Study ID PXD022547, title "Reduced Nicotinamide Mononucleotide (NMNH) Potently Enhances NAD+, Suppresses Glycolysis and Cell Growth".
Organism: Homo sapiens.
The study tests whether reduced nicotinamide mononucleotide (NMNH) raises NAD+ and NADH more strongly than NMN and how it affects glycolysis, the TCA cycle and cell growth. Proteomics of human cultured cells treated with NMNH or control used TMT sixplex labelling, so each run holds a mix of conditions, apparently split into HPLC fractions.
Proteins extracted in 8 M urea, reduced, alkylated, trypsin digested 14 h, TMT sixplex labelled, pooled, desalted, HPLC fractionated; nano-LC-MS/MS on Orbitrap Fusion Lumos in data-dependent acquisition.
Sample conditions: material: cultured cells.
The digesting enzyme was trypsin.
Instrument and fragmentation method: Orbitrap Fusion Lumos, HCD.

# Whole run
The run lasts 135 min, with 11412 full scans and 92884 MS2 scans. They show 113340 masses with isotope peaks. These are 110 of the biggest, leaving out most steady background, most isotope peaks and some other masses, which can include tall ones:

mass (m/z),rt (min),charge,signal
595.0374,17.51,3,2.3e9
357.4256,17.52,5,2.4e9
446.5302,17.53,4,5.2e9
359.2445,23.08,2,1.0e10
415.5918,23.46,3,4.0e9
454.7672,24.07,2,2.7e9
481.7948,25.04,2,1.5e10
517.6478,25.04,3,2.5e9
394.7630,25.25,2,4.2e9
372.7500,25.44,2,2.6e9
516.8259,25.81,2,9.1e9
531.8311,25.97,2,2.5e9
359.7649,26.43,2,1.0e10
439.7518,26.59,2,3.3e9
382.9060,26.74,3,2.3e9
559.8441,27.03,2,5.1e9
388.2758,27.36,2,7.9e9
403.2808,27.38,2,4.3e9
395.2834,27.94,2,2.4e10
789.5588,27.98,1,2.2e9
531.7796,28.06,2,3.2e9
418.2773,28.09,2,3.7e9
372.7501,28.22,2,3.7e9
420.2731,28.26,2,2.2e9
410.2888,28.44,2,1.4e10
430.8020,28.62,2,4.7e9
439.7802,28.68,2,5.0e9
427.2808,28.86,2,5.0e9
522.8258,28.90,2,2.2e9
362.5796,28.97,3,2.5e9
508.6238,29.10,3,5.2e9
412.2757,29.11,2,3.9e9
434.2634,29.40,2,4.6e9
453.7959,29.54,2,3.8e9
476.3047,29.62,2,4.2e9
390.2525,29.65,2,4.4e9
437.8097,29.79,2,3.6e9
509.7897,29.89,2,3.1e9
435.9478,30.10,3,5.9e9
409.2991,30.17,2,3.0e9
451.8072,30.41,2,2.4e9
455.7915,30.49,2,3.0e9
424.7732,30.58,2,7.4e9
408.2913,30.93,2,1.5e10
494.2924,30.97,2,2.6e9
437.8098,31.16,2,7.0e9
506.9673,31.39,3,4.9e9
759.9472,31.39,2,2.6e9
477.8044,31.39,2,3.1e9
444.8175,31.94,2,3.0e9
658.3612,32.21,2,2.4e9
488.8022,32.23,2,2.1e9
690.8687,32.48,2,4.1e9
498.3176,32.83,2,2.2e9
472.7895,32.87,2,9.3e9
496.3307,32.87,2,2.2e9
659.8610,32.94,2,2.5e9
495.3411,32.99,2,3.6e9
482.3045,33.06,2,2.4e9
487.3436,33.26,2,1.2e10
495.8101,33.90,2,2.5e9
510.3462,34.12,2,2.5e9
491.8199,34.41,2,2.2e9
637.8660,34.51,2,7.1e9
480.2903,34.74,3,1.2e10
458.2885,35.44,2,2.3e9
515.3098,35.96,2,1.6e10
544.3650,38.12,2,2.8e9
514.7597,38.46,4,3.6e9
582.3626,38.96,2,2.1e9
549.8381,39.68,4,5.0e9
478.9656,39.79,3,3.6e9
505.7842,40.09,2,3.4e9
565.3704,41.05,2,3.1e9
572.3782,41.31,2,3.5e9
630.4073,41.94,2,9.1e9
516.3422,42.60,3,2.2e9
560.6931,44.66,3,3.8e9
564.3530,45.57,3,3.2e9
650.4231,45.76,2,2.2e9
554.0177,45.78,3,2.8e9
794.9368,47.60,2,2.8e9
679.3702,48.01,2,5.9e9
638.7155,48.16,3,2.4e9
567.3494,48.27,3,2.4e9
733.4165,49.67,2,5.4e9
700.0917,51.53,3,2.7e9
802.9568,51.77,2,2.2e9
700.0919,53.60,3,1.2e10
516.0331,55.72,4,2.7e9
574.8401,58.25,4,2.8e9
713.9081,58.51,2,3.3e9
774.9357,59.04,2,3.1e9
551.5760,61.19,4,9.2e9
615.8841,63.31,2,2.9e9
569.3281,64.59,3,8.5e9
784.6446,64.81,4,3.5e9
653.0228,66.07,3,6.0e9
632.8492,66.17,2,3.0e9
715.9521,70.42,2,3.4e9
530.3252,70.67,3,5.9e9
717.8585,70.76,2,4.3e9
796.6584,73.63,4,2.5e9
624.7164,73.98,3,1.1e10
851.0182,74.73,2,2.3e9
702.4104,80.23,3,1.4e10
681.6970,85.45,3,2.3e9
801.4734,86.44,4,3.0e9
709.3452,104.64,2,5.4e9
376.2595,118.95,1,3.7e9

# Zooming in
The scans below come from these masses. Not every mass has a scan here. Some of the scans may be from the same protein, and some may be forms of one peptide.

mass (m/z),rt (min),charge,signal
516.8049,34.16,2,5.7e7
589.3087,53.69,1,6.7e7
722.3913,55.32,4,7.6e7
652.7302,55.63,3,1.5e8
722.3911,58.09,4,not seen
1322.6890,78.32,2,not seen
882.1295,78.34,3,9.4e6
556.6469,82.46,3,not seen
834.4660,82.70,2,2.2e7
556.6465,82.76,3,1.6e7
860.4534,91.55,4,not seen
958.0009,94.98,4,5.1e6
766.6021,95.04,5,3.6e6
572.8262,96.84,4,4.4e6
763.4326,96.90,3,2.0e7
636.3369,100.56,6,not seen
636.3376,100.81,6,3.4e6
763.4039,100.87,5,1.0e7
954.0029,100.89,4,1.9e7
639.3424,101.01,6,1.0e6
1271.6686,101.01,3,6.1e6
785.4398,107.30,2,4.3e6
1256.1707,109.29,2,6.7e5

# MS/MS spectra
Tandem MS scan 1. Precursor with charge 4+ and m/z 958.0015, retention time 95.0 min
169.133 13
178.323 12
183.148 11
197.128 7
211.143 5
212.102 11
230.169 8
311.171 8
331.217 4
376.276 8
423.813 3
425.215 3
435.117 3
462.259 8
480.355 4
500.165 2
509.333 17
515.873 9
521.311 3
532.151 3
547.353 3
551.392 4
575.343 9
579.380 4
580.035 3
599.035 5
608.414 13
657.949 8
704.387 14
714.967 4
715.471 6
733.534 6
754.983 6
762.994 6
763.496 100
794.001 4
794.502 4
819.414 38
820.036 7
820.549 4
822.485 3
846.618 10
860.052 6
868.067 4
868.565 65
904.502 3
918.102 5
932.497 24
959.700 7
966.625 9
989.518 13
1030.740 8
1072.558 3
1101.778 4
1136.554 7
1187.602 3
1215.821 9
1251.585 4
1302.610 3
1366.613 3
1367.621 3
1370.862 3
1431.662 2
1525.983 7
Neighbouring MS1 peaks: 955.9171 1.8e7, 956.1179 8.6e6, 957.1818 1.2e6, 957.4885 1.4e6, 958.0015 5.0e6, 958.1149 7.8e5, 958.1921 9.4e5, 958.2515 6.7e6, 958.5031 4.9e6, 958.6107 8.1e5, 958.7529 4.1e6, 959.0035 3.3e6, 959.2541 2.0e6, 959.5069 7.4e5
Matches: {"(+229.16)-TMLEDLGM(+15.99)DDEGDDDPVPLPNVNAAILK(+229.16)K(+229.16)": "high"}
Matched peaks: y1 = 376.276, y2 = 733.534, y3 = 846.618, y3^2 = 423.813, y4 = 959.700, y4^2 = 480.355, y5 = 1030.740, y5^2 = 515.873, y6 = 1101.778, y6^2 = 551.392, y7 = 1215.821, y7^2 = 608.414, y8^2 = 657.949, y9^2 = 714.967, y10 = 1525.983, y10^2 = 763.496, y10^3 = 509.333, y11^2 = 820.036, y12^2 = 868.565, y12^3 = 579.380, y13^2 = 918.102, y14^2 = 966.625, b1 = 331.217, b2 = 462.259, b3 = 575.343, b4 = 704.387, b5 = 819.414, b6 = 932.497, b7 = 989.518, b8 = 1136.554, b9 = 1251.585, b10 = 1366.613, y10-17^2 = 754.983, y12-17^2 = 860.052, b8-64 = 1072.558, b10-64 = 1302.610, a3 = 547.353, a6 = 904.502, PV-28 internal = 169.133, PL-28 internal = 183.148, PV internal = 197.128, PL internal = 211.143, PN internal = 212.102, PNV internal = 311.171, PNVN internal = 425.215, GM(+15.99)DD internal = 435.117, PLPNV internal = 521.311, cleaved tag = 230.169, y9^2 M+1 = 715.471, b10 M+1 = 1367.621

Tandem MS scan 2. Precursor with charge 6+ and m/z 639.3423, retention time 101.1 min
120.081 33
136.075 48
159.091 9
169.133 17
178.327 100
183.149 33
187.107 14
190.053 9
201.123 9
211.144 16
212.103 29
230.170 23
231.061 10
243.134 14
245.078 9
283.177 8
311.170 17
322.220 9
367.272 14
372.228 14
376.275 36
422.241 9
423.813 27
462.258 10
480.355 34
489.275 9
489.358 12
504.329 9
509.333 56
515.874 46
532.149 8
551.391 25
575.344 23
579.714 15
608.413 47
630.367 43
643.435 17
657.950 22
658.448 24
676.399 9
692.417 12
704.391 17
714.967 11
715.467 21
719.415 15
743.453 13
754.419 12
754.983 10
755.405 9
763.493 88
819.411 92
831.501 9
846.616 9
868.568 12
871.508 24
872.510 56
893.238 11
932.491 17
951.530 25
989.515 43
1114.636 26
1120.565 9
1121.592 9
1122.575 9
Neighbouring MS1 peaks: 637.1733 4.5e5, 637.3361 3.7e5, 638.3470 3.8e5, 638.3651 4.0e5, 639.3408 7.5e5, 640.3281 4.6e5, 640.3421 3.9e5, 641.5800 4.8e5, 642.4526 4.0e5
Matches: {"(+229.16)-TMLEDLGM(+15.99)DDEGDDDPVPLPNVNAAILK(+229.16)K(+229.16) isolated at M+2": "medium", "(+229.16)-TMLEDLGMDDEGDDDP(+15.99)VPLPNVNAAILK(+229.16)K(+229.16) isolated at M+2": "very low"}
Positional isomers that this scan does not fully resolve.
Matched peaks for the first candidate: y1 = 376.275, y2^2 = 367.272, y3 = 846.616, y3^2 = 423.813, y4^2 = 480.355, y5^2 = 515.874, y6^2 = 551.391, y7^2 = 608.413, y8^2 = 657.950, y9^2 = 714.967, y10^2 = 763.493, y10^3 = 509.333, y12^2 = 868.568, b2 = 462.258, b3 = 575.344, b4 = 704.391, b5 = 819.411, b6 = 932.491, b7 = 989.515, y10-17^2 = 754.983, PL-28 internal = 183.149, PL internal = 211.144, PN internal = 212.103, DD internal = 231.061, LE internal = 243.134, ED internal = 245.078, PNV internal = 311.170, PLPN internal = 422.241, cleaved tag = 230.170, y8^2 M+1 = 658.448, y9^2 M+1 = 715.467

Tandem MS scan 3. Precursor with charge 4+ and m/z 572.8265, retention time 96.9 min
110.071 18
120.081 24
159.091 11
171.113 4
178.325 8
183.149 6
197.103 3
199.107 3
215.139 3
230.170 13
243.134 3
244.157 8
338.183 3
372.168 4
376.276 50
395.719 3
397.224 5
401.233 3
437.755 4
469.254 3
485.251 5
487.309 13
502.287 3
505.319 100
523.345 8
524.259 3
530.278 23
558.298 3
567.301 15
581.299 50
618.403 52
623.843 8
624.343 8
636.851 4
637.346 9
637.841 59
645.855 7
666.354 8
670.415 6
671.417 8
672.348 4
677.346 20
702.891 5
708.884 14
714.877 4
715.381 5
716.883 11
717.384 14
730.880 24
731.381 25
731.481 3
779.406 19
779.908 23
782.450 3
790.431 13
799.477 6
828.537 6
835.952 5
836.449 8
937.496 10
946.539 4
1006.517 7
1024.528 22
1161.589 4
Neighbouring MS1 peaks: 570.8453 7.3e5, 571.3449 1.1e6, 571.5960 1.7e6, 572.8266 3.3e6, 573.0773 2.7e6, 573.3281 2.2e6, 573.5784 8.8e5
Matches: {"(+229.16)-GNEFLFSHLWPLIEK(+229.16)": "high"}
Matched peaks: y1 = 376.276, y2 = 505.319, y3 = 618.403, y4 = 731.481, y5 = 828.537, b2 = 401.233, b3 = 530.278, b4 = 677.346, b5 = 790.431, b6 = 937.496, b7 = 1024.528, b8 = 1161.589, b8^2 = 581.299, b9^2 = 637.841, b10^2 = 730.880, b11^2 = 779.406, b12^2 = 835.952, y2-18 = 487.309, y2-18^2 = 244.157, b7-18 = 1006.517, a3 = 502.287, IE-28 internal = 215.139, IE internal = 243.134, SHL internal = 338.183, FSH internal = 372.168, LWP internal = 397.224, LFSH internal = 485.251, SHLW internal = 524.259, Imm-H = 110.071, Imm-F = 120.081, Imm-W = 159.091, cleaved tag = 230.170, b10^2 M+1 = 731.381, b11^2 M+1 = 779.908, b12^2 M+1 = 836.449

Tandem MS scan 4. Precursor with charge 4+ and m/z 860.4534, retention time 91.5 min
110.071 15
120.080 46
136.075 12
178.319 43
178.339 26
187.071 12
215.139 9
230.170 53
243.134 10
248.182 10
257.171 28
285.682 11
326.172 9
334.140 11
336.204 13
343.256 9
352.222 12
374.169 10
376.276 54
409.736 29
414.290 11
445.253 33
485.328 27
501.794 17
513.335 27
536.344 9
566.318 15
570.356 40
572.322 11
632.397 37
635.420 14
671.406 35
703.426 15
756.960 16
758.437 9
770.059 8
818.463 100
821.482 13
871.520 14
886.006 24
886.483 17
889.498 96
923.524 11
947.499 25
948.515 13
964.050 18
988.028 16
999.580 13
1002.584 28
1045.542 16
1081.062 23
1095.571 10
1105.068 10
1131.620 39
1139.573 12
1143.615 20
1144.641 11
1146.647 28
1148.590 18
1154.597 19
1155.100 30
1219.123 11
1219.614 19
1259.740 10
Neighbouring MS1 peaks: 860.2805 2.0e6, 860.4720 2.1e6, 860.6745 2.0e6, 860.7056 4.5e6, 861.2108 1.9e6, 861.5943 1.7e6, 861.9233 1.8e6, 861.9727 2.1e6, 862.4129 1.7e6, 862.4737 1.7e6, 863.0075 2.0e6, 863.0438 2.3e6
Matches: {"(+229.16)-LAAFADALEFADEEK(+229.16)ESPVEFTGHK(+229.16)": "high"}
Matched peaks: y1 = 376.276, y2 = 513.335, y2^2 = 257.171, y3 = 570.356, y3^2 = 285.682, y4 = 671.406, y4^2 = 336.204, y5^2 = 409.736, y6 = 947.499, y8^2 = 572.322, y13^2 = 988.028, y14^2 = 1045.542, y15^2 = 1081.062, y16^2 = 1154.597, y16^3 = 770.059, y17^2 = 1219.123, b1 = 343.256, b2 = 414.290, b3 = 485.328, b4 = 632.397, b5 = 703.426, b6 = 818.463, b7 = 889.498, b8 = 1002.584, b9 = 1131.620, b16^2 = 1105.068, b17^2 = 1148.590, b17-18^2 = 1139.573, AD internal = 187.071, LE-28 internal = 215.139, LE internal = 243.134, PVE internal = 326.172, FAD internal = 334.140, Imm-H = 110.071, Imm-F = 120.080, cleaved tag = 230.170, y16^2 M+1 = 1155.100

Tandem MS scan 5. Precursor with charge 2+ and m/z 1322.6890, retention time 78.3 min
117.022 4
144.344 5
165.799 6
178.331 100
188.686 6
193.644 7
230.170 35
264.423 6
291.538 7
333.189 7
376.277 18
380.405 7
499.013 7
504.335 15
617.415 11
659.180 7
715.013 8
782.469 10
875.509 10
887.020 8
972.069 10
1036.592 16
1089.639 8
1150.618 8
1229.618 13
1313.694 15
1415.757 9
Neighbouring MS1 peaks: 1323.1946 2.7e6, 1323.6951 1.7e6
Matches: {"(+42.01)-AEQSDEAVK(+229.16)YYTLEEIQK(+229.16)": "high"}
Matched peaks: y1 = 376.277, y2 = 504.335, y3 = 617.415, y5 = 875.509, y7 = 1089.639, y9 = 1415.757, y10^2 = 887.020, y12^2 = 972.069, y13^2 = 1036.592, b9 = 1229.618, p-18^2 = 1313.694, cleaved tag = 230.170

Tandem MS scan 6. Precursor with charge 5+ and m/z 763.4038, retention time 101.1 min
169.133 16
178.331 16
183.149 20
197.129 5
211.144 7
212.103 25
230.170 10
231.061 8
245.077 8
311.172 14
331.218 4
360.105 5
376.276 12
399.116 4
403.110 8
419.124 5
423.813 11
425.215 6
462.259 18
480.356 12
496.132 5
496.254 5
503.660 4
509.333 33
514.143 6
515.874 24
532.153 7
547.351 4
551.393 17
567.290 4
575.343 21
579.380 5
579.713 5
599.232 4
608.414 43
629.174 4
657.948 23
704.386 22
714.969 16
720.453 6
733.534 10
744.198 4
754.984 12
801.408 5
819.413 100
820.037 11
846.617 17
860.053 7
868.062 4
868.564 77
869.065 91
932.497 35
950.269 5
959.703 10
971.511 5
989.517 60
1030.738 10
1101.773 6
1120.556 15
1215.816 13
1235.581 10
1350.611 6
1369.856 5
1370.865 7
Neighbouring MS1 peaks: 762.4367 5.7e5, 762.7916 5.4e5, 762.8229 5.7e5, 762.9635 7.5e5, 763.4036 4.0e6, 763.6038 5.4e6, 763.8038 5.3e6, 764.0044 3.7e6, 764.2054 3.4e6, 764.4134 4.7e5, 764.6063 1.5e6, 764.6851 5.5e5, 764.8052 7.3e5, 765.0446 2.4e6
Against scan 1, this peptide measures about 15.99 Da lighter. Recurring here: scan 1's y7, y7^2, y8^2, y9^2, y10^3, y11^2, y12^2 and y12^3. Moved by the same mass: that scan's b8 to 1120.556, b9 to 1235.581, b10 to 1350.611.
Matches: {"(+229.16)-TMLEDLGMDDEGDDDPVPLPNVNAAILK(+229.16)K(+229.16)": "high"}
Matched peaks: y1 = 376.276, y2 = 733.534, y3 = 846.617, y3^2 = 423.813, y4 = 959.703, y4^2 = 480.356, y5 = 1030.738, y5^2 = 515.874, y6 = 1101.773, y6^2 = 551.393, y7 = 1215.816, y7^2 = 608.414, y8^2 = 657.948, y9^2 = 714.969, y10^3 = 509.333, y11^2 = 820.037, y12^2 = 868.564, y12^3 = 579.380, b1 = 331.218, b2 = 462.259, b3 = 575.343, b4 = 704.386, b5 = 819.413, b6 = 932.497, b7 = 989.517, b8 = 1120.556, b9 = 1235.581, b10 = 1350.611, y10-17^2 = 754.984, y12-17^2 = 860.053, b5-18 = 801.408, b7-18 = 971.511, a3 = 547.351, PV-28 internal = 169.133, PL-28 internal = 183.149, PV internal = 197.129, PL internal = 211.144, PN internal = 212.103, DD internal = 231.061, ED internal = 245.077, PNV internal = 311.172, DDE internal = 360.105, GDDD internal = 403.110, GMDD internal = 419.124, PNVN internal = 425.215, PNVNA internal = 496.254, PNVNAA internal = 567.290, cleaved tag = 230.170, y12^3 M+1 = 579.713, y12^2 M+1 = 869.065

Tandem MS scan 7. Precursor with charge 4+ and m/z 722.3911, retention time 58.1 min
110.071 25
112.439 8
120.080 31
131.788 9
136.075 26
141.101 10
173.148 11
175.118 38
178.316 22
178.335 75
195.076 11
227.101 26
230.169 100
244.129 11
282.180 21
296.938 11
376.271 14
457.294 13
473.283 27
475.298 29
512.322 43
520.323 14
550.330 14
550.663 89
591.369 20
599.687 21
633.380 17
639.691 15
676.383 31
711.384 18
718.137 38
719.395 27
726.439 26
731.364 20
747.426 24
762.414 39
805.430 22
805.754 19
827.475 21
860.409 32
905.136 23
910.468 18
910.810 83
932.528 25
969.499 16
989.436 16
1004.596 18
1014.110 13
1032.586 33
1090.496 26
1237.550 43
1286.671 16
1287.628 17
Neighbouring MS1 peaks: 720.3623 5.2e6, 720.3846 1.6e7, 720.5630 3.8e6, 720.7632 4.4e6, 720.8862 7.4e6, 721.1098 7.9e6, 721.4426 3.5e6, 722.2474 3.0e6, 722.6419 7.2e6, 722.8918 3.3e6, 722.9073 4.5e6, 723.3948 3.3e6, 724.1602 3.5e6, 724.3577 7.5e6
Matches: {"(+229.16)-K(+229.16)TFNIK(+229.16)N(+0.98)DFTEEEEAQVR": "medium", "(+229.16)-K(+229.16)TFN(+0.98)IK(+229.16)NDFTEEEEAQVR": "very low"}
Positional isomers that this scan does not fully resolve.
Matched peaks for the first candidate: y1 = 175.118, y4 = 473.283, y6 = 731.364, y7 = 860.409, y8 = 989.436, y9 = 1090.496, y10 = 1237.550, y14^2 = 969.499, b4^2 = 475.298, b7^3 = 512.322, b8^3 = 550.663, b9^3 = 599.687, b11^3 = 676.383, b12^3 = 719.395, b13^3 = 762.414, b14^3 = 805.430, p-17^4 = 718.137, Imm-F = 120.080, cleaved tag = 230.169

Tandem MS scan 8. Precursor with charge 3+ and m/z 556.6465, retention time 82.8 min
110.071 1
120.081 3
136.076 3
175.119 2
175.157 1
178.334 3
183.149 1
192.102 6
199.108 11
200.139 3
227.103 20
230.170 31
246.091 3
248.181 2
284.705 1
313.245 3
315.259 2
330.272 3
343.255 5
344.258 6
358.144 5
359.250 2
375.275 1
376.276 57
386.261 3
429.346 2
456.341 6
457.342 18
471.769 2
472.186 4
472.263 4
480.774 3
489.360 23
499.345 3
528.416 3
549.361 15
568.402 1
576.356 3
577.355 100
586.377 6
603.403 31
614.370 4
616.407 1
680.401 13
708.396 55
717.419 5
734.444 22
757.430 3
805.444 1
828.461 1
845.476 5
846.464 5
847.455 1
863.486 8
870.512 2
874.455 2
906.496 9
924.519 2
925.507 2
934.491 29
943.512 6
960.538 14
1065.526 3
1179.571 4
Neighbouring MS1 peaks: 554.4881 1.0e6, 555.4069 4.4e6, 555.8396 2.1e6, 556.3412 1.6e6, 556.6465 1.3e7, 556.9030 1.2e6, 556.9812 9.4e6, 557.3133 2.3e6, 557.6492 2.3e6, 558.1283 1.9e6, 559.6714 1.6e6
Matches: {"(+229.16)-IFAM(+15.99)PMQDIK(+229.16)": "fairly high"}
Matched peaks: y1 = 376.276, y2 = 489.360, y5 = 863.486, y6 = 960.538, y6^2 = 480.774, b1 = 343.255, b4 = 708.396, b5 = 805.444, b8 = 1179.571, y1-17 = 359.250, y3-18 = 586.377, y5-18 = 845.476, y5-17 = 846.464, y6-17 = 943.512, y6-18^2 = 471.769, y6-17^2 = 472.263, a1 = 315.259, a4 = 680.401, PMQD internal = 472.186, Imm-F = 120.081, cleaved tag = 230.170

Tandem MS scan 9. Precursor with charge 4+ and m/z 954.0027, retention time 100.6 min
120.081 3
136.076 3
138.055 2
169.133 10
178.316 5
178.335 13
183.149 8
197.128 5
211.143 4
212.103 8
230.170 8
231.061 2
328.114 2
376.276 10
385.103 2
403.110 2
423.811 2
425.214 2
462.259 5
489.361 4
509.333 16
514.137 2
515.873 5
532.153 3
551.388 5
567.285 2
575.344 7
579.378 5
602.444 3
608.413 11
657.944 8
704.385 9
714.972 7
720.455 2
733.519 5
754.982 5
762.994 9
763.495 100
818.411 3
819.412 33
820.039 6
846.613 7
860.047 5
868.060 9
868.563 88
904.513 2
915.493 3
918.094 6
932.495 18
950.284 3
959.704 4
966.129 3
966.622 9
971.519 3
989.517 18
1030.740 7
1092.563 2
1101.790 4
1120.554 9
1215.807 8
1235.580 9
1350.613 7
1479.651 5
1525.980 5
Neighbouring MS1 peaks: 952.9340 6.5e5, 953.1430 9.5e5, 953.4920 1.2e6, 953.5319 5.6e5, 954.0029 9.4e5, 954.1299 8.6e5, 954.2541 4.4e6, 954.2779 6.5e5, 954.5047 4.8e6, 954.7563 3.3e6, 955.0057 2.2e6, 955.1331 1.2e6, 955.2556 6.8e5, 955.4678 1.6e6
The same neutral mass as scan 6, at another charge. The peaks in common include that scan's y7, y7^2, y8^2, y9^2, y10^3, y11^2, y12^2 and y12^3.
Matches: {"(+229.16)-TMLEDLGMDDEGDDDPVPLPNVNAAILK(+229.16)K(+229.16)": "high"}
Matched peaks: y1 = 376.276, y3 = 846.613, y3^2 = 423.811, y4 = 959.704, y5 = 1030.740, y5^2 = 515.873, y6 = 1101.790, y6^2 = 551.388, y7 = 1215.807, y7^2 = 608.413, y8^2 = 657.944, y9^2 = 714.972, y10 = 1525.980, y10^2 = 763.495, y10^3 = 509.333, y11^2 = 820.039, y12^2 = 868.563, y12^3 = 579.378, y13^2 = 918.094, y14^2 = 966.622, b2 = 462.259, b3 = 575.344, b4 = 704.385, b5 = 819.412, b6 = 932.495, b7 = 989.517, b8 = 1120.554, b9 = 1235.580, b10 = 1350.613, b11 = 1479.651, y10-17^2 = 754.982, y12-17^2 = 860.047, b7-18 = 971.519, a8 = 1092.563, PV-28 internal = 169.133, PL-28 internal = 183.149, PV internal = 197.128, PL internal = 211.143, PN internal = 212.103, DD internal = 231.061, DDP internal = 328.114, GDDD internal = 403.110, PNVN internal = 425.214, PNVNAA internal = 567.285, cleaved tag = 230.170

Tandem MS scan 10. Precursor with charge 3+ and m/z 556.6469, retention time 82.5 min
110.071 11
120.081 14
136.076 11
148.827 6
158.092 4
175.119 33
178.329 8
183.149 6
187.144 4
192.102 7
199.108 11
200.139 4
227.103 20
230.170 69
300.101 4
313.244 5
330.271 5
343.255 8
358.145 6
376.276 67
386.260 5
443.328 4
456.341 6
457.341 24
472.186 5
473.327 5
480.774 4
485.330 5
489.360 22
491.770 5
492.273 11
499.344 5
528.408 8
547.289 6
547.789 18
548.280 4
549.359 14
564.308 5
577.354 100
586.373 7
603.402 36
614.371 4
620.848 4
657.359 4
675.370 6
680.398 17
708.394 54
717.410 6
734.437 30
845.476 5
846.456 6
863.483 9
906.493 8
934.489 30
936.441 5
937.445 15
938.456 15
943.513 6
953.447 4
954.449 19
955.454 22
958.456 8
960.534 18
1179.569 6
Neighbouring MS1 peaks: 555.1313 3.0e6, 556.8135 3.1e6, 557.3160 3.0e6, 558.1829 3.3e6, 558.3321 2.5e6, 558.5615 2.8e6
The same precursor as scan 8 and at about the same time. Recurring here: that scan's b1, b4, b8, y1, y2, y5, y6 and y6^2.
Matches: {"(+229.16)-IFAM(+15.99)PMQDIK(+229.16)": "fairly high"}
Matched peaks: y1 = 376.276, y2 = 489.360, y5 = 863.483, y6 = 960.534, y6^2 = 480.774, b1 = 343.255, b4 = 708.394, b8 = 1179.569, y3-18 = 586.373, y5-18 = 845.476, y5-17 = 846.456, y6-17 = 943.513, a4 = 680.398, PMQD internal = 472.186, Imm-F = 120.081, cleaved tag = 230.170

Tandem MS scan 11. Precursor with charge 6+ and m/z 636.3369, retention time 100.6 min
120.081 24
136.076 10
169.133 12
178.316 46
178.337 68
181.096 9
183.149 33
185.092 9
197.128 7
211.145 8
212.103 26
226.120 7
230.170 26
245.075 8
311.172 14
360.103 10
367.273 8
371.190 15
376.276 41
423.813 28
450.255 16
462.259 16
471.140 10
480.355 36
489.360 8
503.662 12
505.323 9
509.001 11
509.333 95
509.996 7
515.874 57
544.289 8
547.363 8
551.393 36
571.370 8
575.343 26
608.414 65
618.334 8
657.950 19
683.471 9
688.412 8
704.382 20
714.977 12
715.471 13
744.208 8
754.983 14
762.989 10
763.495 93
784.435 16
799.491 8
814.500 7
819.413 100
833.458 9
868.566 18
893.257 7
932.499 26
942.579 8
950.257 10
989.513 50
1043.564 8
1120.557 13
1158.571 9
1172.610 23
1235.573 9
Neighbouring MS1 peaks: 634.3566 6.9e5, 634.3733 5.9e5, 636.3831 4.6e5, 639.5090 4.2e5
Same neutral mass as scan 9, at another charge and at about the same time. Shared peaks include that scan's y3^2, y5^2, y6^2, y7^2, y8^2, y10^2, y10^3 and y12^2.
Matches: {"(+229.16)-TMLEDLGMDDEGDDDPVPLPNVNAAILK(+229.16)K(+229.16)": "high"}
Matched peaks: y1 = 376.276, y2^2 = 367.273, y3^2 = 423.813, y4^2 = 480.355, y5^2 = 515.874, y6^2 = 551.393, y7^2 = 608.414, y8^2 = 657.950, y10^2 = 763.495, y10^3 = 509.333, y12^2 = 868.566, b2 = 462.259, b3 = 575.343, b4 = 704.382, b5 = 819.413, b6 = 932.499, b7 = 989.513, b8 = 1120.557, y10-17^2 = 754.983, PV-28 internal = 169.133, PL-28 internal = 183.149, PV internal = 197.128, PL internal = 211.145, PN internal = 212.103, ED internal = 245.075, PNV internal = 311.172, DDE internal = 360.103, cleaved tag = 230.170

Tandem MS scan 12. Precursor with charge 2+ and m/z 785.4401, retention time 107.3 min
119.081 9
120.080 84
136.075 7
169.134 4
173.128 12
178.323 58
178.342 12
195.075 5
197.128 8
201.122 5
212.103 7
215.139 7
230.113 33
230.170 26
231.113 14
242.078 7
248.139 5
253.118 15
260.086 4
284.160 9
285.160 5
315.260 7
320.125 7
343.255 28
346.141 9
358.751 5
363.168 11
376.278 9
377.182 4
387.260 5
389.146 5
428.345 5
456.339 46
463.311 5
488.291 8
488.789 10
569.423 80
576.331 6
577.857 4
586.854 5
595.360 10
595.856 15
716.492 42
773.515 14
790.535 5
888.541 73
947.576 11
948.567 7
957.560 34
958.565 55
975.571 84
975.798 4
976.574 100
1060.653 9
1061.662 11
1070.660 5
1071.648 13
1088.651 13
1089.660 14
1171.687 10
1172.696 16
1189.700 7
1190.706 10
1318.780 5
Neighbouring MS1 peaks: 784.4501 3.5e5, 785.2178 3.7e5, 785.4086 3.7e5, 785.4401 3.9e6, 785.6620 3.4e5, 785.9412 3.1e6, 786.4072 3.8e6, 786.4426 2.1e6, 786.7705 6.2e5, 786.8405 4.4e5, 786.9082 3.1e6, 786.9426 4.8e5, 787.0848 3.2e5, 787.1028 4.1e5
Matches: {"(+229.16)-LLLFGDSITQFS": "high"}
Matched peaks: y2 = 253.118, b1 = 343.255, b2 = 456.339, b3 = 569.423, b4 = 716.492, b5 = 773.515, b6 = 888.541, b7 = 975.571, b8 = 1088.651, b9 = 1189.700, y3-18 = 363.168, b7-18 = 957.560, b9-18 = 1171.687, a1 = 315.260, a2 = 428.345, a7 = 947.576, SI-28 internal = 173.128, IT-18 internal = 197.128, SI internal = 201.122, TQ-18 internal = 212.103, IT internal = 215.139, TQ internal = 230.113, GDS-18 internal = 242.078, GDS internal = 260.086, FGD internal = 320.125, TQF internal = 377.182, Imm-F = 120.080, cleaved tag = 230.170, b7 M+1 = 976.574, b8 M+1 = 1089.660, b9 M+1 = 1190.706

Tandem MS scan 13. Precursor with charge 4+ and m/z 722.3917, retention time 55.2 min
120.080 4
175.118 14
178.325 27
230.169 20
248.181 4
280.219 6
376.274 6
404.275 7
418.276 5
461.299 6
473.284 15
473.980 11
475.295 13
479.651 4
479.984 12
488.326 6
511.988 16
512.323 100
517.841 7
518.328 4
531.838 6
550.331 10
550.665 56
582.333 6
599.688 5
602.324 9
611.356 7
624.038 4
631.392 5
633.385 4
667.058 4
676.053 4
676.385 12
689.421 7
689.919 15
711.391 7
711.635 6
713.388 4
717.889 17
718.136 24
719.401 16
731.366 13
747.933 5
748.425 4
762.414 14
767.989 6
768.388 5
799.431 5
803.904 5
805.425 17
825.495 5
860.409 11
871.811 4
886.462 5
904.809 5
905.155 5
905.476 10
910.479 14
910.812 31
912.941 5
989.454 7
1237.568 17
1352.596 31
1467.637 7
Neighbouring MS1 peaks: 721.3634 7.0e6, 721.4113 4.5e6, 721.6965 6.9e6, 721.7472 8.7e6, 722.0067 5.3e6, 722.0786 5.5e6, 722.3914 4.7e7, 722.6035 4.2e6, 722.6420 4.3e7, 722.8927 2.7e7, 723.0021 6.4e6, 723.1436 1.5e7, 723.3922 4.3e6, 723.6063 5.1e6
Matches: {"(+229.16)-K(+229.16)TFNIK(+229.16)N(+0.98)DFTEEEEAQVR": "high"}
Matched peaks: y1 = 175.118, y4 = 473.284, y5 = 602.324, y6 = 731.366, y7 = 860.409, y8 = 989.454, y10 = 1237.568, y11 = 1352.596, y12 = 1467.637, y13^2 = 912.941, b3^2 = 418.276, b4^2 = 475.295, b5^2 = 531.838, b6^3 = 473.980, b7^2 = 767.989, b7^3 = 512.323, b8^2 = 825.495, b8^3 = 550.665, b9^3 = 599.688, b11^3 = 676.385, b12^3 = 719.401, b13^3 = 762.414, b14^3 = 805.425, b17^3 = 904.809, p-18^4 = 717.889, p-17^4 = 718.136, Imm-F = 120.080, cleaved tag = 230.169

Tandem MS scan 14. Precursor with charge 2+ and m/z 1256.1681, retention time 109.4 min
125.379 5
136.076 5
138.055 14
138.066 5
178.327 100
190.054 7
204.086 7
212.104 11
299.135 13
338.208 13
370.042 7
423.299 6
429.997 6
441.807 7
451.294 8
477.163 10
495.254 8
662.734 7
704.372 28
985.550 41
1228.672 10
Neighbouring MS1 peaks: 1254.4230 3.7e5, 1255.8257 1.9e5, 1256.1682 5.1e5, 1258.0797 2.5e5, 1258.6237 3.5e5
Matches: no confident match

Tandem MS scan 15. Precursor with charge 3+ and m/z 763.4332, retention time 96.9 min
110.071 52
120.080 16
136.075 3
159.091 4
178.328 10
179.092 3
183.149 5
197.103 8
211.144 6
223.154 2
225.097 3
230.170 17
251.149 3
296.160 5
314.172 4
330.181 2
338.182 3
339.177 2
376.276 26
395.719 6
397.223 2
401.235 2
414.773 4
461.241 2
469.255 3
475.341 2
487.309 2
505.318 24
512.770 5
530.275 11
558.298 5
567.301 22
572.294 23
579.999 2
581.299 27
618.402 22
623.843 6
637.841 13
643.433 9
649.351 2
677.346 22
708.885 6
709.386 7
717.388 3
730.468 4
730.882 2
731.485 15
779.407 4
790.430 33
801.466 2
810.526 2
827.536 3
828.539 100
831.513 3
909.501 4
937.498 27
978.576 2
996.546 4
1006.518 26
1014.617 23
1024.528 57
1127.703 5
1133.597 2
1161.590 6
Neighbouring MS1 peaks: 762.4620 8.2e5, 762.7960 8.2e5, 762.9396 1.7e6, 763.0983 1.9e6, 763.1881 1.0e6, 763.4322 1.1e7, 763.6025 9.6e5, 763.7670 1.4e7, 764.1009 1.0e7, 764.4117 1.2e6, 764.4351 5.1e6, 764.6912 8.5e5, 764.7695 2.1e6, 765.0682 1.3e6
Same neutral mass as scan 3, in a different charge state and at about the same time. The peaks in common include that scan's b9^2, b10^2, b11^2, y1, y2, y3, y4 and y5.
Matches: {"(+229.16)-GNEFLFSHLWPLIEK(+229.16)": "high"}
Matched peaks: y1 = 376.276, y2 = 505.318, y3 = 618.402, y4 = 731.485, y5 = 828.539, y5^2 = 414.773, y6 = 1014.617, y7 = 1127.703, b2 = 401.235, b3 = 530.275, b4 = 677.346, b5 = 790.430, b6 = 937.498, b7 = 1024.528, b8 = 1161.590, b8^2 = 581.299, b9^2 = 637.841, b10^2 = 730.882, b11^2 = 779.407, y2-18 = 487.309, y5-18 = 810.526, b7-18 = 1006.518, b8-18^2 = 572.294, a4 = 649.351, a6 = 909.501, a8 = 1133.597, PL-28 internal = 183.149, SH-28 internal = 197.103, PL internal = 211.144, HL-28 internal = 223.154, SH internal = 225.097, HL internal = 251.149, SHL internal = 338.182, LWP internal = 397.223, Imm-H = 110.071, Imm-F = 120.080, Imm-W = 159.091, cleaved tag = 230.170

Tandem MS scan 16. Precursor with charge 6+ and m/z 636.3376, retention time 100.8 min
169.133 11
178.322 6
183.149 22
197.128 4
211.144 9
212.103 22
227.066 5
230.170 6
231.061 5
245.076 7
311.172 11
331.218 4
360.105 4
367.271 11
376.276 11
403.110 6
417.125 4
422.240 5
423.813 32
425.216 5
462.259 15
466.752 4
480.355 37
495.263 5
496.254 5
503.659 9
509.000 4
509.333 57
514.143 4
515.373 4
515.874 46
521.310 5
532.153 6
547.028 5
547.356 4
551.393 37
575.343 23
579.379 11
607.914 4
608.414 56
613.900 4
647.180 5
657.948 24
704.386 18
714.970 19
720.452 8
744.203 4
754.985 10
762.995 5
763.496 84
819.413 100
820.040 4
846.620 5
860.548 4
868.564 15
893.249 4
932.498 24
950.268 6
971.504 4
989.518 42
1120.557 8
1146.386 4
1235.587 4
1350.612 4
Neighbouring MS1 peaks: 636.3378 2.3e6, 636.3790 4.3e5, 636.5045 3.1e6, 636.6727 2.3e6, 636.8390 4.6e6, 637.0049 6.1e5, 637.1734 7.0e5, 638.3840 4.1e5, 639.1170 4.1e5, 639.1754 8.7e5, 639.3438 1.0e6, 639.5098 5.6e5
The same neutral mass as scan 9, at another charge and at about the same time. Shared peaks include scan 9's y7^2, y8^2, y9^2, y10^2, y10^3, y11^2, y12^2 and y12^3.
Matches: {"(+229.16)-TMLEDLGMDDEGDDDPVPLPNVNAAILK(+229.16)K(+229.16)": "high"}
Matched peaks: y1 = 376.276, y2^2 = 367.271, y3 = 846.620, y3^2 = 423.813, y4^2 = 480.355, y5^2 = 515.874, y6^2 = 551.393, y7^2 = 608.414, y8^2 = 657.948, y9^2 = 714.970, y10^2 = 763.496, y10^3 = 509.333, y11^2 = 820.040, y11^3 = 547.028, y12^2 = 868.564, y12^3 = 579.379, b1 = 331.218, b2 = 462.259, b3 = 575.343, b4 = 704.386, b5 = 819.413, b6 = 932.498, b7 = 989.518, b8 = 1120.557, b9 = 1235.587, b10 = 1350.612, y10-17^2 = 754.985, b7-18 = 971.504, PV-28 internal = 169.133, PL-28 internal = 183.149, PV internal = 197.128, PL internal = 211.144, PN internal = 212.103, ED-18 internal = 227.066, DD internal = 231.061, ED internal = 245.076, PNV internal = 311.172, DDE internal = 360.105, GDDD internal = 403.110, DDEG internal = 417.125, PLPN internal = 422.240, PNVN internal = 425.216, PNVNA internal = 496.254, PLPNV internal = 521.310, cleaved tag = 230.170

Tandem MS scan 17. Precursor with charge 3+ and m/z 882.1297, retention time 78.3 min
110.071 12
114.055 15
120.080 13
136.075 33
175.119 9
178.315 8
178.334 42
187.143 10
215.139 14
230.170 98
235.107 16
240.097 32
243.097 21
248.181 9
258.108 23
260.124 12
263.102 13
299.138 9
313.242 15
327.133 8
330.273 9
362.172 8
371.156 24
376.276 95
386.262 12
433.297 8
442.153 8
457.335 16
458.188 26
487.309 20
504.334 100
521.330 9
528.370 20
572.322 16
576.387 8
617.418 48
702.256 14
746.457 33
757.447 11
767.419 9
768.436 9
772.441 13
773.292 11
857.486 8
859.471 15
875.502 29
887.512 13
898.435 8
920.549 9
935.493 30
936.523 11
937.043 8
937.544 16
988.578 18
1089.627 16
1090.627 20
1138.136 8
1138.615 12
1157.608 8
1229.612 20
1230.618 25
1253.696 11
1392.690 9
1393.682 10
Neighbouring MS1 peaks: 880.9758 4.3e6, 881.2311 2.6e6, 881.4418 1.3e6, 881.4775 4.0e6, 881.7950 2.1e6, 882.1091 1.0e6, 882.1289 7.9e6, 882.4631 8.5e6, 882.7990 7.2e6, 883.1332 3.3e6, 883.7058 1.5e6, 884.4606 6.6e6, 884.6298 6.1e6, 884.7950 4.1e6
The same neutral mass as scan 5, in a different charge state and at about the same time. Shared peaks include scan 5's b9, y1, y2, y3, y5 and y7.
Matches: {"(+42.01)-AEQSDEAVK(+229.16)YYTLEEIQK(+229.16)": "high"}
Matched peaks: y1 = 376.276, y2 = 504.334, y3 = 617.418, y4 = 746.457, y5 = 875.502, y6 = 988.578, y7 = 1089.627, b1 = 114.055, b2 = 243.097, b3 = 371.156, b4 = 458.188, b6 = 702.256, b7 = 773.292, b9 = 1229.612, b10 = 1392.690, y2-17 = 487.309, y5-18 = 857.486, TL-28 internal = 187.143, TL internal = 215.139, EQ-18 internal = 240.097, EQ internal = 258.108, YY-28 internal = 299.138, YY internal = 327.133, VK(+229.16) internal = 457.335, K(+229.16)Y internal = 521.330, AVK(+229.16) internal = 528.370, Imm-Y = 136.075, cleaved tag = 230.170, y7 M+1 = 1090.627, b9 M+1 = 1230.618, b10 M+1 = 1393.682

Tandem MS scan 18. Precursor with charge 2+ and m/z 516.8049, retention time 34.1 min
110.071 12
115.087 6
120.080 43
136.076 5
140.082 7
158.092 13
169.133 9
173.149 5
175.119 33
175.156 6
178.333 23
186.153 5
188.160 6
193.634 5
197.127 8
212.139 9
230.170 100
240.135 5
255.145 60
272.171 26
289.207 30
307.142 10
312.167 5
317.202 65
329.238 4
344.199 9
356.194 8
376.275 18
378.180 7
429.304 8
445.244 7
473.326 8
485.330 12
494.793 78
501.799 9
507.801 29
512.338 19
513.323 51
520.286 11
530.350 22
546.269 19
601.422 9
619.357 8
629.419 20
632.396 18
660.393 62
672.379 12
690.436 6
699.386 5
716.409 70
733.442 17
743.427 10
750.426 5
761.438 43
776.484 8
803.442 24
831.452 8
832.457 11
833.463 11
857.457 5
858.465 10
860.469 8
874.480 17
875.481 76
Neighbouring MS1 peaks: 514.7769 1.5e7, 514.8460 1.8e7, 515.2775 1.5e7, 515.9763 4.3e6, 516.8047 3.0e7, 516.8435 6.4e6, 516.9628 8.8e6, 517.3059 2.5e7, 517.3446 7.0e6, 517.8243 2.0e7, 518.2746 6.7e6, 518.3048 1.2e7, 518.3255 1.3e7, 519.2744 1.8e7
Matches: {"(+229.16)-SPVFTPR": "high"}
Matched peaks: y1 = 175.119, y2 = 272.171, y4 = 520.286, y5 = 619.357, y6 = 716.409, b1 = 317.202, b3 = 513.323, b4 = 660.393, b5 = 761.438, y1-17 = 158.092, y2-17 = 255.145, y3-17 = 356.194, y6-17 = 699.386, b5-18 = 743.427, a1 = 289.207, a3 = 485.330, a4 = 632.396, a5 = 733.442, p-18^2 = 507.801, PV-28 internal = 169.133, PV internal = 197.127, PVF internal = 344.199, PVFT internal = 445.244, Imm-F = 120.080, cleaved tag = 230.170

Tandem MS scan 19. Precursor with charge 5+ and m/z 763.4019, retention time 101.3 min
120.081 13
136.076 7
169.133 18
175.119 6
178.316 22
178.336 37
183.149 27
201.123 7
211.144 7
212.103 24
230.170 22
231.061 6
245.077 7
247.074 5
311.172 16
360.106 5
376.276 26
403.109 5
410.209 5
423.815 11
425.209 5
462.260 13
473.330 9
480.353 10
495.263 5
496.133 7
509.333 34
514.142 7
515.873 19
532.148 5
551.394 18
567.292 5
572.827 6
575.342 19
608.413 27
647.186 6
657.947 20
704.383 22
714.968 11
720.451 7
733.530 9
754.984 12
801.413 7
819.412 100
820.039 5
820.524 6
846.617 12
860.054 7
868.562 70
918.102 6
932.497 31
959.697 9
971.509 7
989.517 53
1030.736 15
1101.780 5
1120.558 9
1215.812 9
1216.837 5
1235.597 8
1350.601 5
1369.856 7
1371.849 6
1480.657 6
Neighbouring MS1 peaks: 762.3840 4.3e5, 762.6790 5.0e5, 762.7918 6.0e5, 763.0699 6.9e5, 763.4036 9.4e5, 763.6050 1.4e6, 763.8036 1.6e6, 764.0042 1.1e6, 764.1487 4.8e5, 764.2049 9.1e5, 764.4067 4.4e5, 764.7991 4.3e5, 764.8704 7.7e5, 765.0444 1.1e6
The same neutral mass as scan 11, in a different charge state. The peaks in common include that scan's y3^2, y4^2, y5^2, y6^2, y7^2, y8^2, y10^3 and y12^2.
Matches: {"(+229.16)-TMLEDLGMDDEGDDDPVPLPNVNAAILK(+229.16)K(+229.16)": "high"}
Matched peaks: y1 = 376.276, y2 = 733.530, y3 = 846.617, y3^2 = 423.815, y4 = 959.697, y4^2 = 480.353, y5 = 1030.736, y5^2 = 515.873, y6 = 1101.780, y6^2 = 551.394, y7 = 1215.812, y7^2 = 608.413, y8^2 = 657.947, y9^2 = 714.968, y10^3 = 509.333, y11^2 = 820.039, y12^2 = 868.562, y13^2 = 918.102, b2 = 462.260, b3 = 575.342, b4 = 704.383, b5 = 819.412, b6 = 932.497, b7 = 989.517, b8 = 1120.558, b9 = 1235.597, b10 = 1350.601, y10-17^2 = 754.984, y12-17^2 = 860.054, b5-18 = 801.413, b7-18 = 971.509, PL-28 internal = 183.149, PL internal = 211.144, PN internal = 212.103, DD internal = 231.061, ED internal = 245.077, MD internal = 247.074, PNV internal = 311.172, DDE internal = 360.106, GDDD internal = 403.109, PNVNAA internal = 567.292, cleaved tag = 230.170

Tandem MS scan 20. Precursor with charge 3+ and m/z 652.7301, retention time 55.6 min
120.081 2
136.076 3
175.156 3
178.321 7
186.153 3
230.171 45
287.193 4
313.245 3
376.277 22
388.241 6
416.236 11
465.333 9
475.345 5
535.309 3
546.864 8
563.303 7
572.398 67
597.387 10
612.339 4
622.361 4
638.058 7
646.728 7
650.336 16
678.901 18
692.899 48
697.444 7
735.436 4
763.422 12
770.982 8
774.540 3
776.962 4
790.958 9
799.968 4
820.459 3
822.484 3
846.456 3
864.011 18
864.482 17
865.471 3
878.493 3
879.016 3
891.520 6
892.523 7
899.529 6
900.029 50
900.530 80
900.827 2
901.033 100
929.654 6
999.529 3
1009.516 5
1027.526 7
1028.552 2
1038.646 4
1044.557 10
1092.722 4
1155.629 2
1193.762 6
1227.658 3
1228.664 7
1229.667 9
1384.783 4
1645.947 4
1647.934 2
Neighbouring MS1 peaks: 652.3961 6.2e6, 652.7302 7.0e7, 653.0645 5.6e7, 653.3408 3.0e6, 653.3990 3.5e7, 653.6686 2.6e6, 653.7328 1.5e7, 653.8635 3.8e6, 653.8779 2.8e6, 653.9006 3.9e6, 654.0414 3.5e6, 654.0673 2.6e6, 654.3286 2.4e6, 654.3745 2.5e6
Matches: {"(+229.16)-GEFSITYK(+229.16)PVK(+229.16)": "high"}
Matched peaks: y1 = 376.277, y2 = 475.345, y3 = 572.398, y4 = 929.654, y4^2 = 465.333, y5 = 1092.722, y5^2 = 546.864, y6 = 1193.762, y6^2 = 597.387, y8^2 = 697.444, y9^2 = 770.982, b1 = 287.193, b2 = 416.236, b3 = 563.303, b4 = 650.336, b5 = 763.422, b7 = 1027.526, b8 = 1384.783, b8^2 = 692.899, b10^2 = 790.958, b6-18 = 846.456, b7-18 = 1009.516, a2 = 388.241, a3 = 535.309, p-18^3 = 646.728, Imm-F = 120.081, Imm-Y = 136.076, cleaved tag = 230.171

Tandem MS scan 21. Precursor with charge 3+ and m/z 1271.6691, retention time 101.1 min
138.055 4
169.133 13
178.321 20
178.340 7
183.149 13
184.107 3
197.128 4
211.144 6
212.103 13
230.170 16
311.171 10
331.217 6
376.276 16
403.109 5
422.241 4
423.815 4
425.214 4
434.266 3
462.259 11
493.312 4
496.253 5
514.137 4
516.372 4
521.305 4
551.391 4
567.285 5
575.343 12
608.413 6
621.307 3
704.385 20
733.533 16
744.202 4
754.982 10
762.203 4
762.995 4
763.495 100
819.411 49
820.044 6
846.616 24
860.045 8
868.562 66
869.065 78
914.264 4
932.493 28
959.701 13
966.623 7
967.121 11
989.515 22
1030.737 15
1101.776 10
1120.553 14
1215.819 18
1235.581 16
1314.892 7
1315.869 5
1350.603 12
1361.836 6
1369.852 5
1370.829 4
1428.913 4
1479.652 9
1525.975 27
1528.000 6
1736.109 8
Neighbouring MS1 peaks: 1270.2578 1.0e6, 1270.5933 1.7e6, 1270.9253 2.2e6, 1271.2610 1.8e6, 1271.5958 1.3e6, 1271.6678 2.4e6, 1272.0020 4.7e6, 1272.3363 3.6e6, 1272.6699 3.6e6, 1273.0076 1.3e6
Same neutral mass as scan 6, in a different charge state and at about the same time. Recurring here: scan 6's y4, y5, y6, y6^2, y7, y7^2, y11^2 and y12^2.
Matches: {"(+229.16)-TMLEDLGMDDEGDDDPVPLPNVNAAILK(+229.16)K(+229.16)": "high"}
Matched peaks: y1 = 376.276, y2 = 733.533, y3 = 846.616, y3^2 = 423.815, y4 = 959.701, y5 = 1030.737, y6 = 1101.776, y6^2 = 551.391, y7 = 1215.819, y7^2 = 608.413, y8 = 1314.892, y10 = 1525.975, y10^2 = 763.495, y11^2 = 820.044, y12 = 1736.109, y12^2 = 868.562, y14^2 = 966.623, b1 = 331.217, b2 = 462.259, b3 = 575.343, b4 = 704.385, b5 = 819.411, b6 = 932.493, b7 = 989.515, b8 = 1120.553, b9 = 1235.581, b10 = 1350.603, b11 = 1479.652, y10-17^2 = 754.982, y12-17^2 = 860.045, a2 = 434.266, PV-28 internal = 169.133, PL-28 internal = 183.149, PN-28 internal = 184.107, PV internal = 197.128, PL internal = 211.144, PN internal = 212.103, PNV internal = 311.171, GDDD internal = 403.109, PLPN internal = 422.241, PNVN internal = 425.214, PNVNA internal = 496.253, PLPNV internal = 521.305, PNVNAA internal = 567.285, cleaved tag = 230.170, y12^2 M+1 = 869.065, y14^2 M+1 = 967.121

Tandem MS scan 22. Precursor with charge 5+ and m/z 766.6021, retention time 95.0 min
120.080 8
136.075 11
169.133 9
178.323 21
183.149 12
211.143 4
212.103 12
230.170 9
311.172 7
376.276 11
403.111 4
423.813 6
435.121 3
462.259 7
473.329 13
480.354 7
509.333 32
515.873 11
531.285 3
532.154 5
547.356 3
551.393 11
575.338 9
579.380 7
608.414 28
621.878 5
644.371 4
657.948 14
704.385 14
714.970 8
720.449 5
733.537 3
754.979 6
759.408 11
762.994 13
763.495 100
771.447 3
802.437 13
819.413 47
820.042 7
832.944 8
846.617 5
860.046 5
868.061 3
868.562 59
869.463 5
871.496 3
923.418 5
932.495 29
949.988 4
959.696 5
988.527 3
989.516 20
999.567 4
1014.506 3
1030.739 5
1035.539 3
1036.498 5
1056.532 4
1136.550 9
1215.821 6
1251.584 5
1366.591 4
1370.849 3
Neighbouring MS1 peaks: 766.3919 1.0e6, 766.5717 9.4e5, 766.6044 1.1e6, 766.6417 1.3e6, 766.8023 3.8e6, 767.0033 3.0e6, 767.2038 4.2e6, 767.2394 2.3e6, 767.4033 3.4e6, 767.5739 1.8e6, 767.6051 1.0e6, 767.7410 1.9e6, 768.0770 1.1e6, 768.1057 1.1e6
The same neutral mass as scan 1, at another charge and at about the same time. Recurring here: that scan's y7^2, y8^2, y9^2, y10^2, y10^3, y11^2, y12^2 and y12^3.
Matches: {"(+229.16)-TMLEDLGM(+15.99)DDEGDDDPVPLPNVNAAILK(+229.16)K(+229.16)": "high"}
Matched peaks: y1 = 376.276, y2 = 733.537, y3 = 846.617, y3^2 = 423.813, y4 = 959.696, y4^2 = 480.354, y5 = 1030.739, y5^2 = 515.873, y6^2 = 551.393, y7 = 1215.821, y7^2 = 608.414, y8^2 = 657.948, y9^2 = 714.970, y10^2 = 763.495, y10^3 = 509.333, y11^2 = 820.042, y12^2 = 868.562, y12^3 = 579.380, b2 = 462.259, b3 = 575.338, b4 = 704.385, b5 = 819.413, b6 = 932.495, b7 = 989.516, b8 = 1136.550, b9 = 1251.584, y10-17^2 = 754.979, y12-17^2 = 860.046, p-18^5 = 762.994, PL-28 internal = 183.149, PL internal = 211.143, PN internal = 212.103, PNV internal = 311.172, GDDD internal = 403.111, GM(+15.99)DD internal = 435.121, cleaved tag = 230.170

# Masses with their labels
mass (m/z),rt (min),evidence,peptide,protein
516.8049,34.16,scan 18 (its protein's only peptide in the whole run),(+229.16)-SPVFTPR,VAV2 (rests on one peptide)
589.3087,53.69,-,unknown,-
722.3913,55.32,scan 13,(+229.16)-K(+229.16)TFNIK(+229.16)N(+0.98)DFTEEEEAQVR,SKP1
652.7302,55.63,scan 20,(+229.16)-GEFSITYK(+229.16)PVK(+229.16),RPS15
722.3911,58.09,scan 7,(+229.16)-K(+229.16)TFNIK(+229.16)N(+0.98)DFTEEEEAQVR (site uncertain),SKP1
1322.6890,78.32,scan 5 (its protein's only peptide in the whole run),(+42.01)-AEQSDEAVK(+229.16)YYTLEEIQK(+229.16),CYB5A (rests on one peptide)
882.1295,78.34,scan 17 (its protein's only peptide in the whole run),(+42.01)-AEQSDEAVK(+229.16)YYTLEEIQK(+229.16),CYB5A (rests on one peptide)
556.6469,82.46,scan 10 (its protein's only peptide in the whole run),(+229.16)-IFAM(+15.99)PMQDIK(+229.16),PRAME (rests on one peptide)
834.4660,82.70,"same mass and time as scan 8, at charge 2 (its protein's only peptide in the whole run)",(+229.16)-IFAM(+15.99)PMQDIK(+229.16),PRAME (rests on one peptide)
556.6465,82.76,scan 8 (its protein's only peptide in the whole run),(+229.16)-IFAM(+15.99)PMQDIK(+229.16),PRAME (rests on one peptide)
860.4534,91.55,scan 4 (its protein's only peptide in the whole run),(+229.16)-LAAFADALEFADEEK(+229.16)ESPVEFTGHK(+229.16),NOL9 (rests on one peptide)
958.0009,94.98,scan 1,(+229.16)-TMLEDLGM(+15.99)DDEGDDDPVPLPNVNAAILK(+229.16)K(+229.16),SKP1
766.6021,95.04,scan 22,(+229.16)-TMLEDLGM(+15.99)DDEGDDDPVPLPNVNAAILK(+229.16)K(+229.16),SKP1
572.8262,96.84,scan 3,(+229.16)-GNEFLFSHLWPLIEK(+229.16),IAH1
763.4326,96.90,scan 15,(+229.16)-GNEFLFSHLWPLIEK(+229.16),IAH1
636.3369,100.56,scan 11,(+229.16)-TMLEDLGMDDEGDDDPVPLPNVNAAILK(+229.16)K(+229.16),SKP1
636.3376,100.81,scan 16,(+229.16)-TMLEDLGMDDEGDDDPVPLPNVNAAILK(+229.16)K(+229.16),SKP1
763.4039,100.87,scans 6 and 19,(+229.16)-TMLEDLGMDDEGDDDPVPLPNVNAAILK(+229.16)K(+229.16),SKP1
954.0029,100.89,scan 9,(+229.16)-TMLEDLGMDDEGDDDPVPLPNVNAAILK(+229.16)K(+229.16),SKP1
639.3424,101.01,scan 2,(+229.16)-TMLEDLGM(+15.99)DDEGDDDPVPLPNVNAAILK(+229.16)K(+229.16) isolated at M+2 (site uncertain),SKP1
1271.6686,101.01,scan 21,(+229.16)-TMLEDLGMDDEGDDDPVPLPNVNAAILK(+229.16)K(+229.16),SKP1
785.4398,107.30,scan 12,(+229.16)-LLLFGDSITQFS,IAH1
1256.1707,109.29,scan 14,unknown,-

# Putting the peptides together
- Scans 1, 2, 6, 7, 9, 11, 13, 16, 19, 21 and 22: 2 peptides of S-phase kinase-associated protein 1 (SKP1, P63208). These scans cover residues 29-57 and 137-154 of its 163 residues.
- Scans 3, 12 and 15: 2 peptides of Isoamyl acetate-hydrolyzing esterase 1 homolog (IAH1, Q2TAA2). These scans cover residues 18-29 and 204-218 of its 248 residues.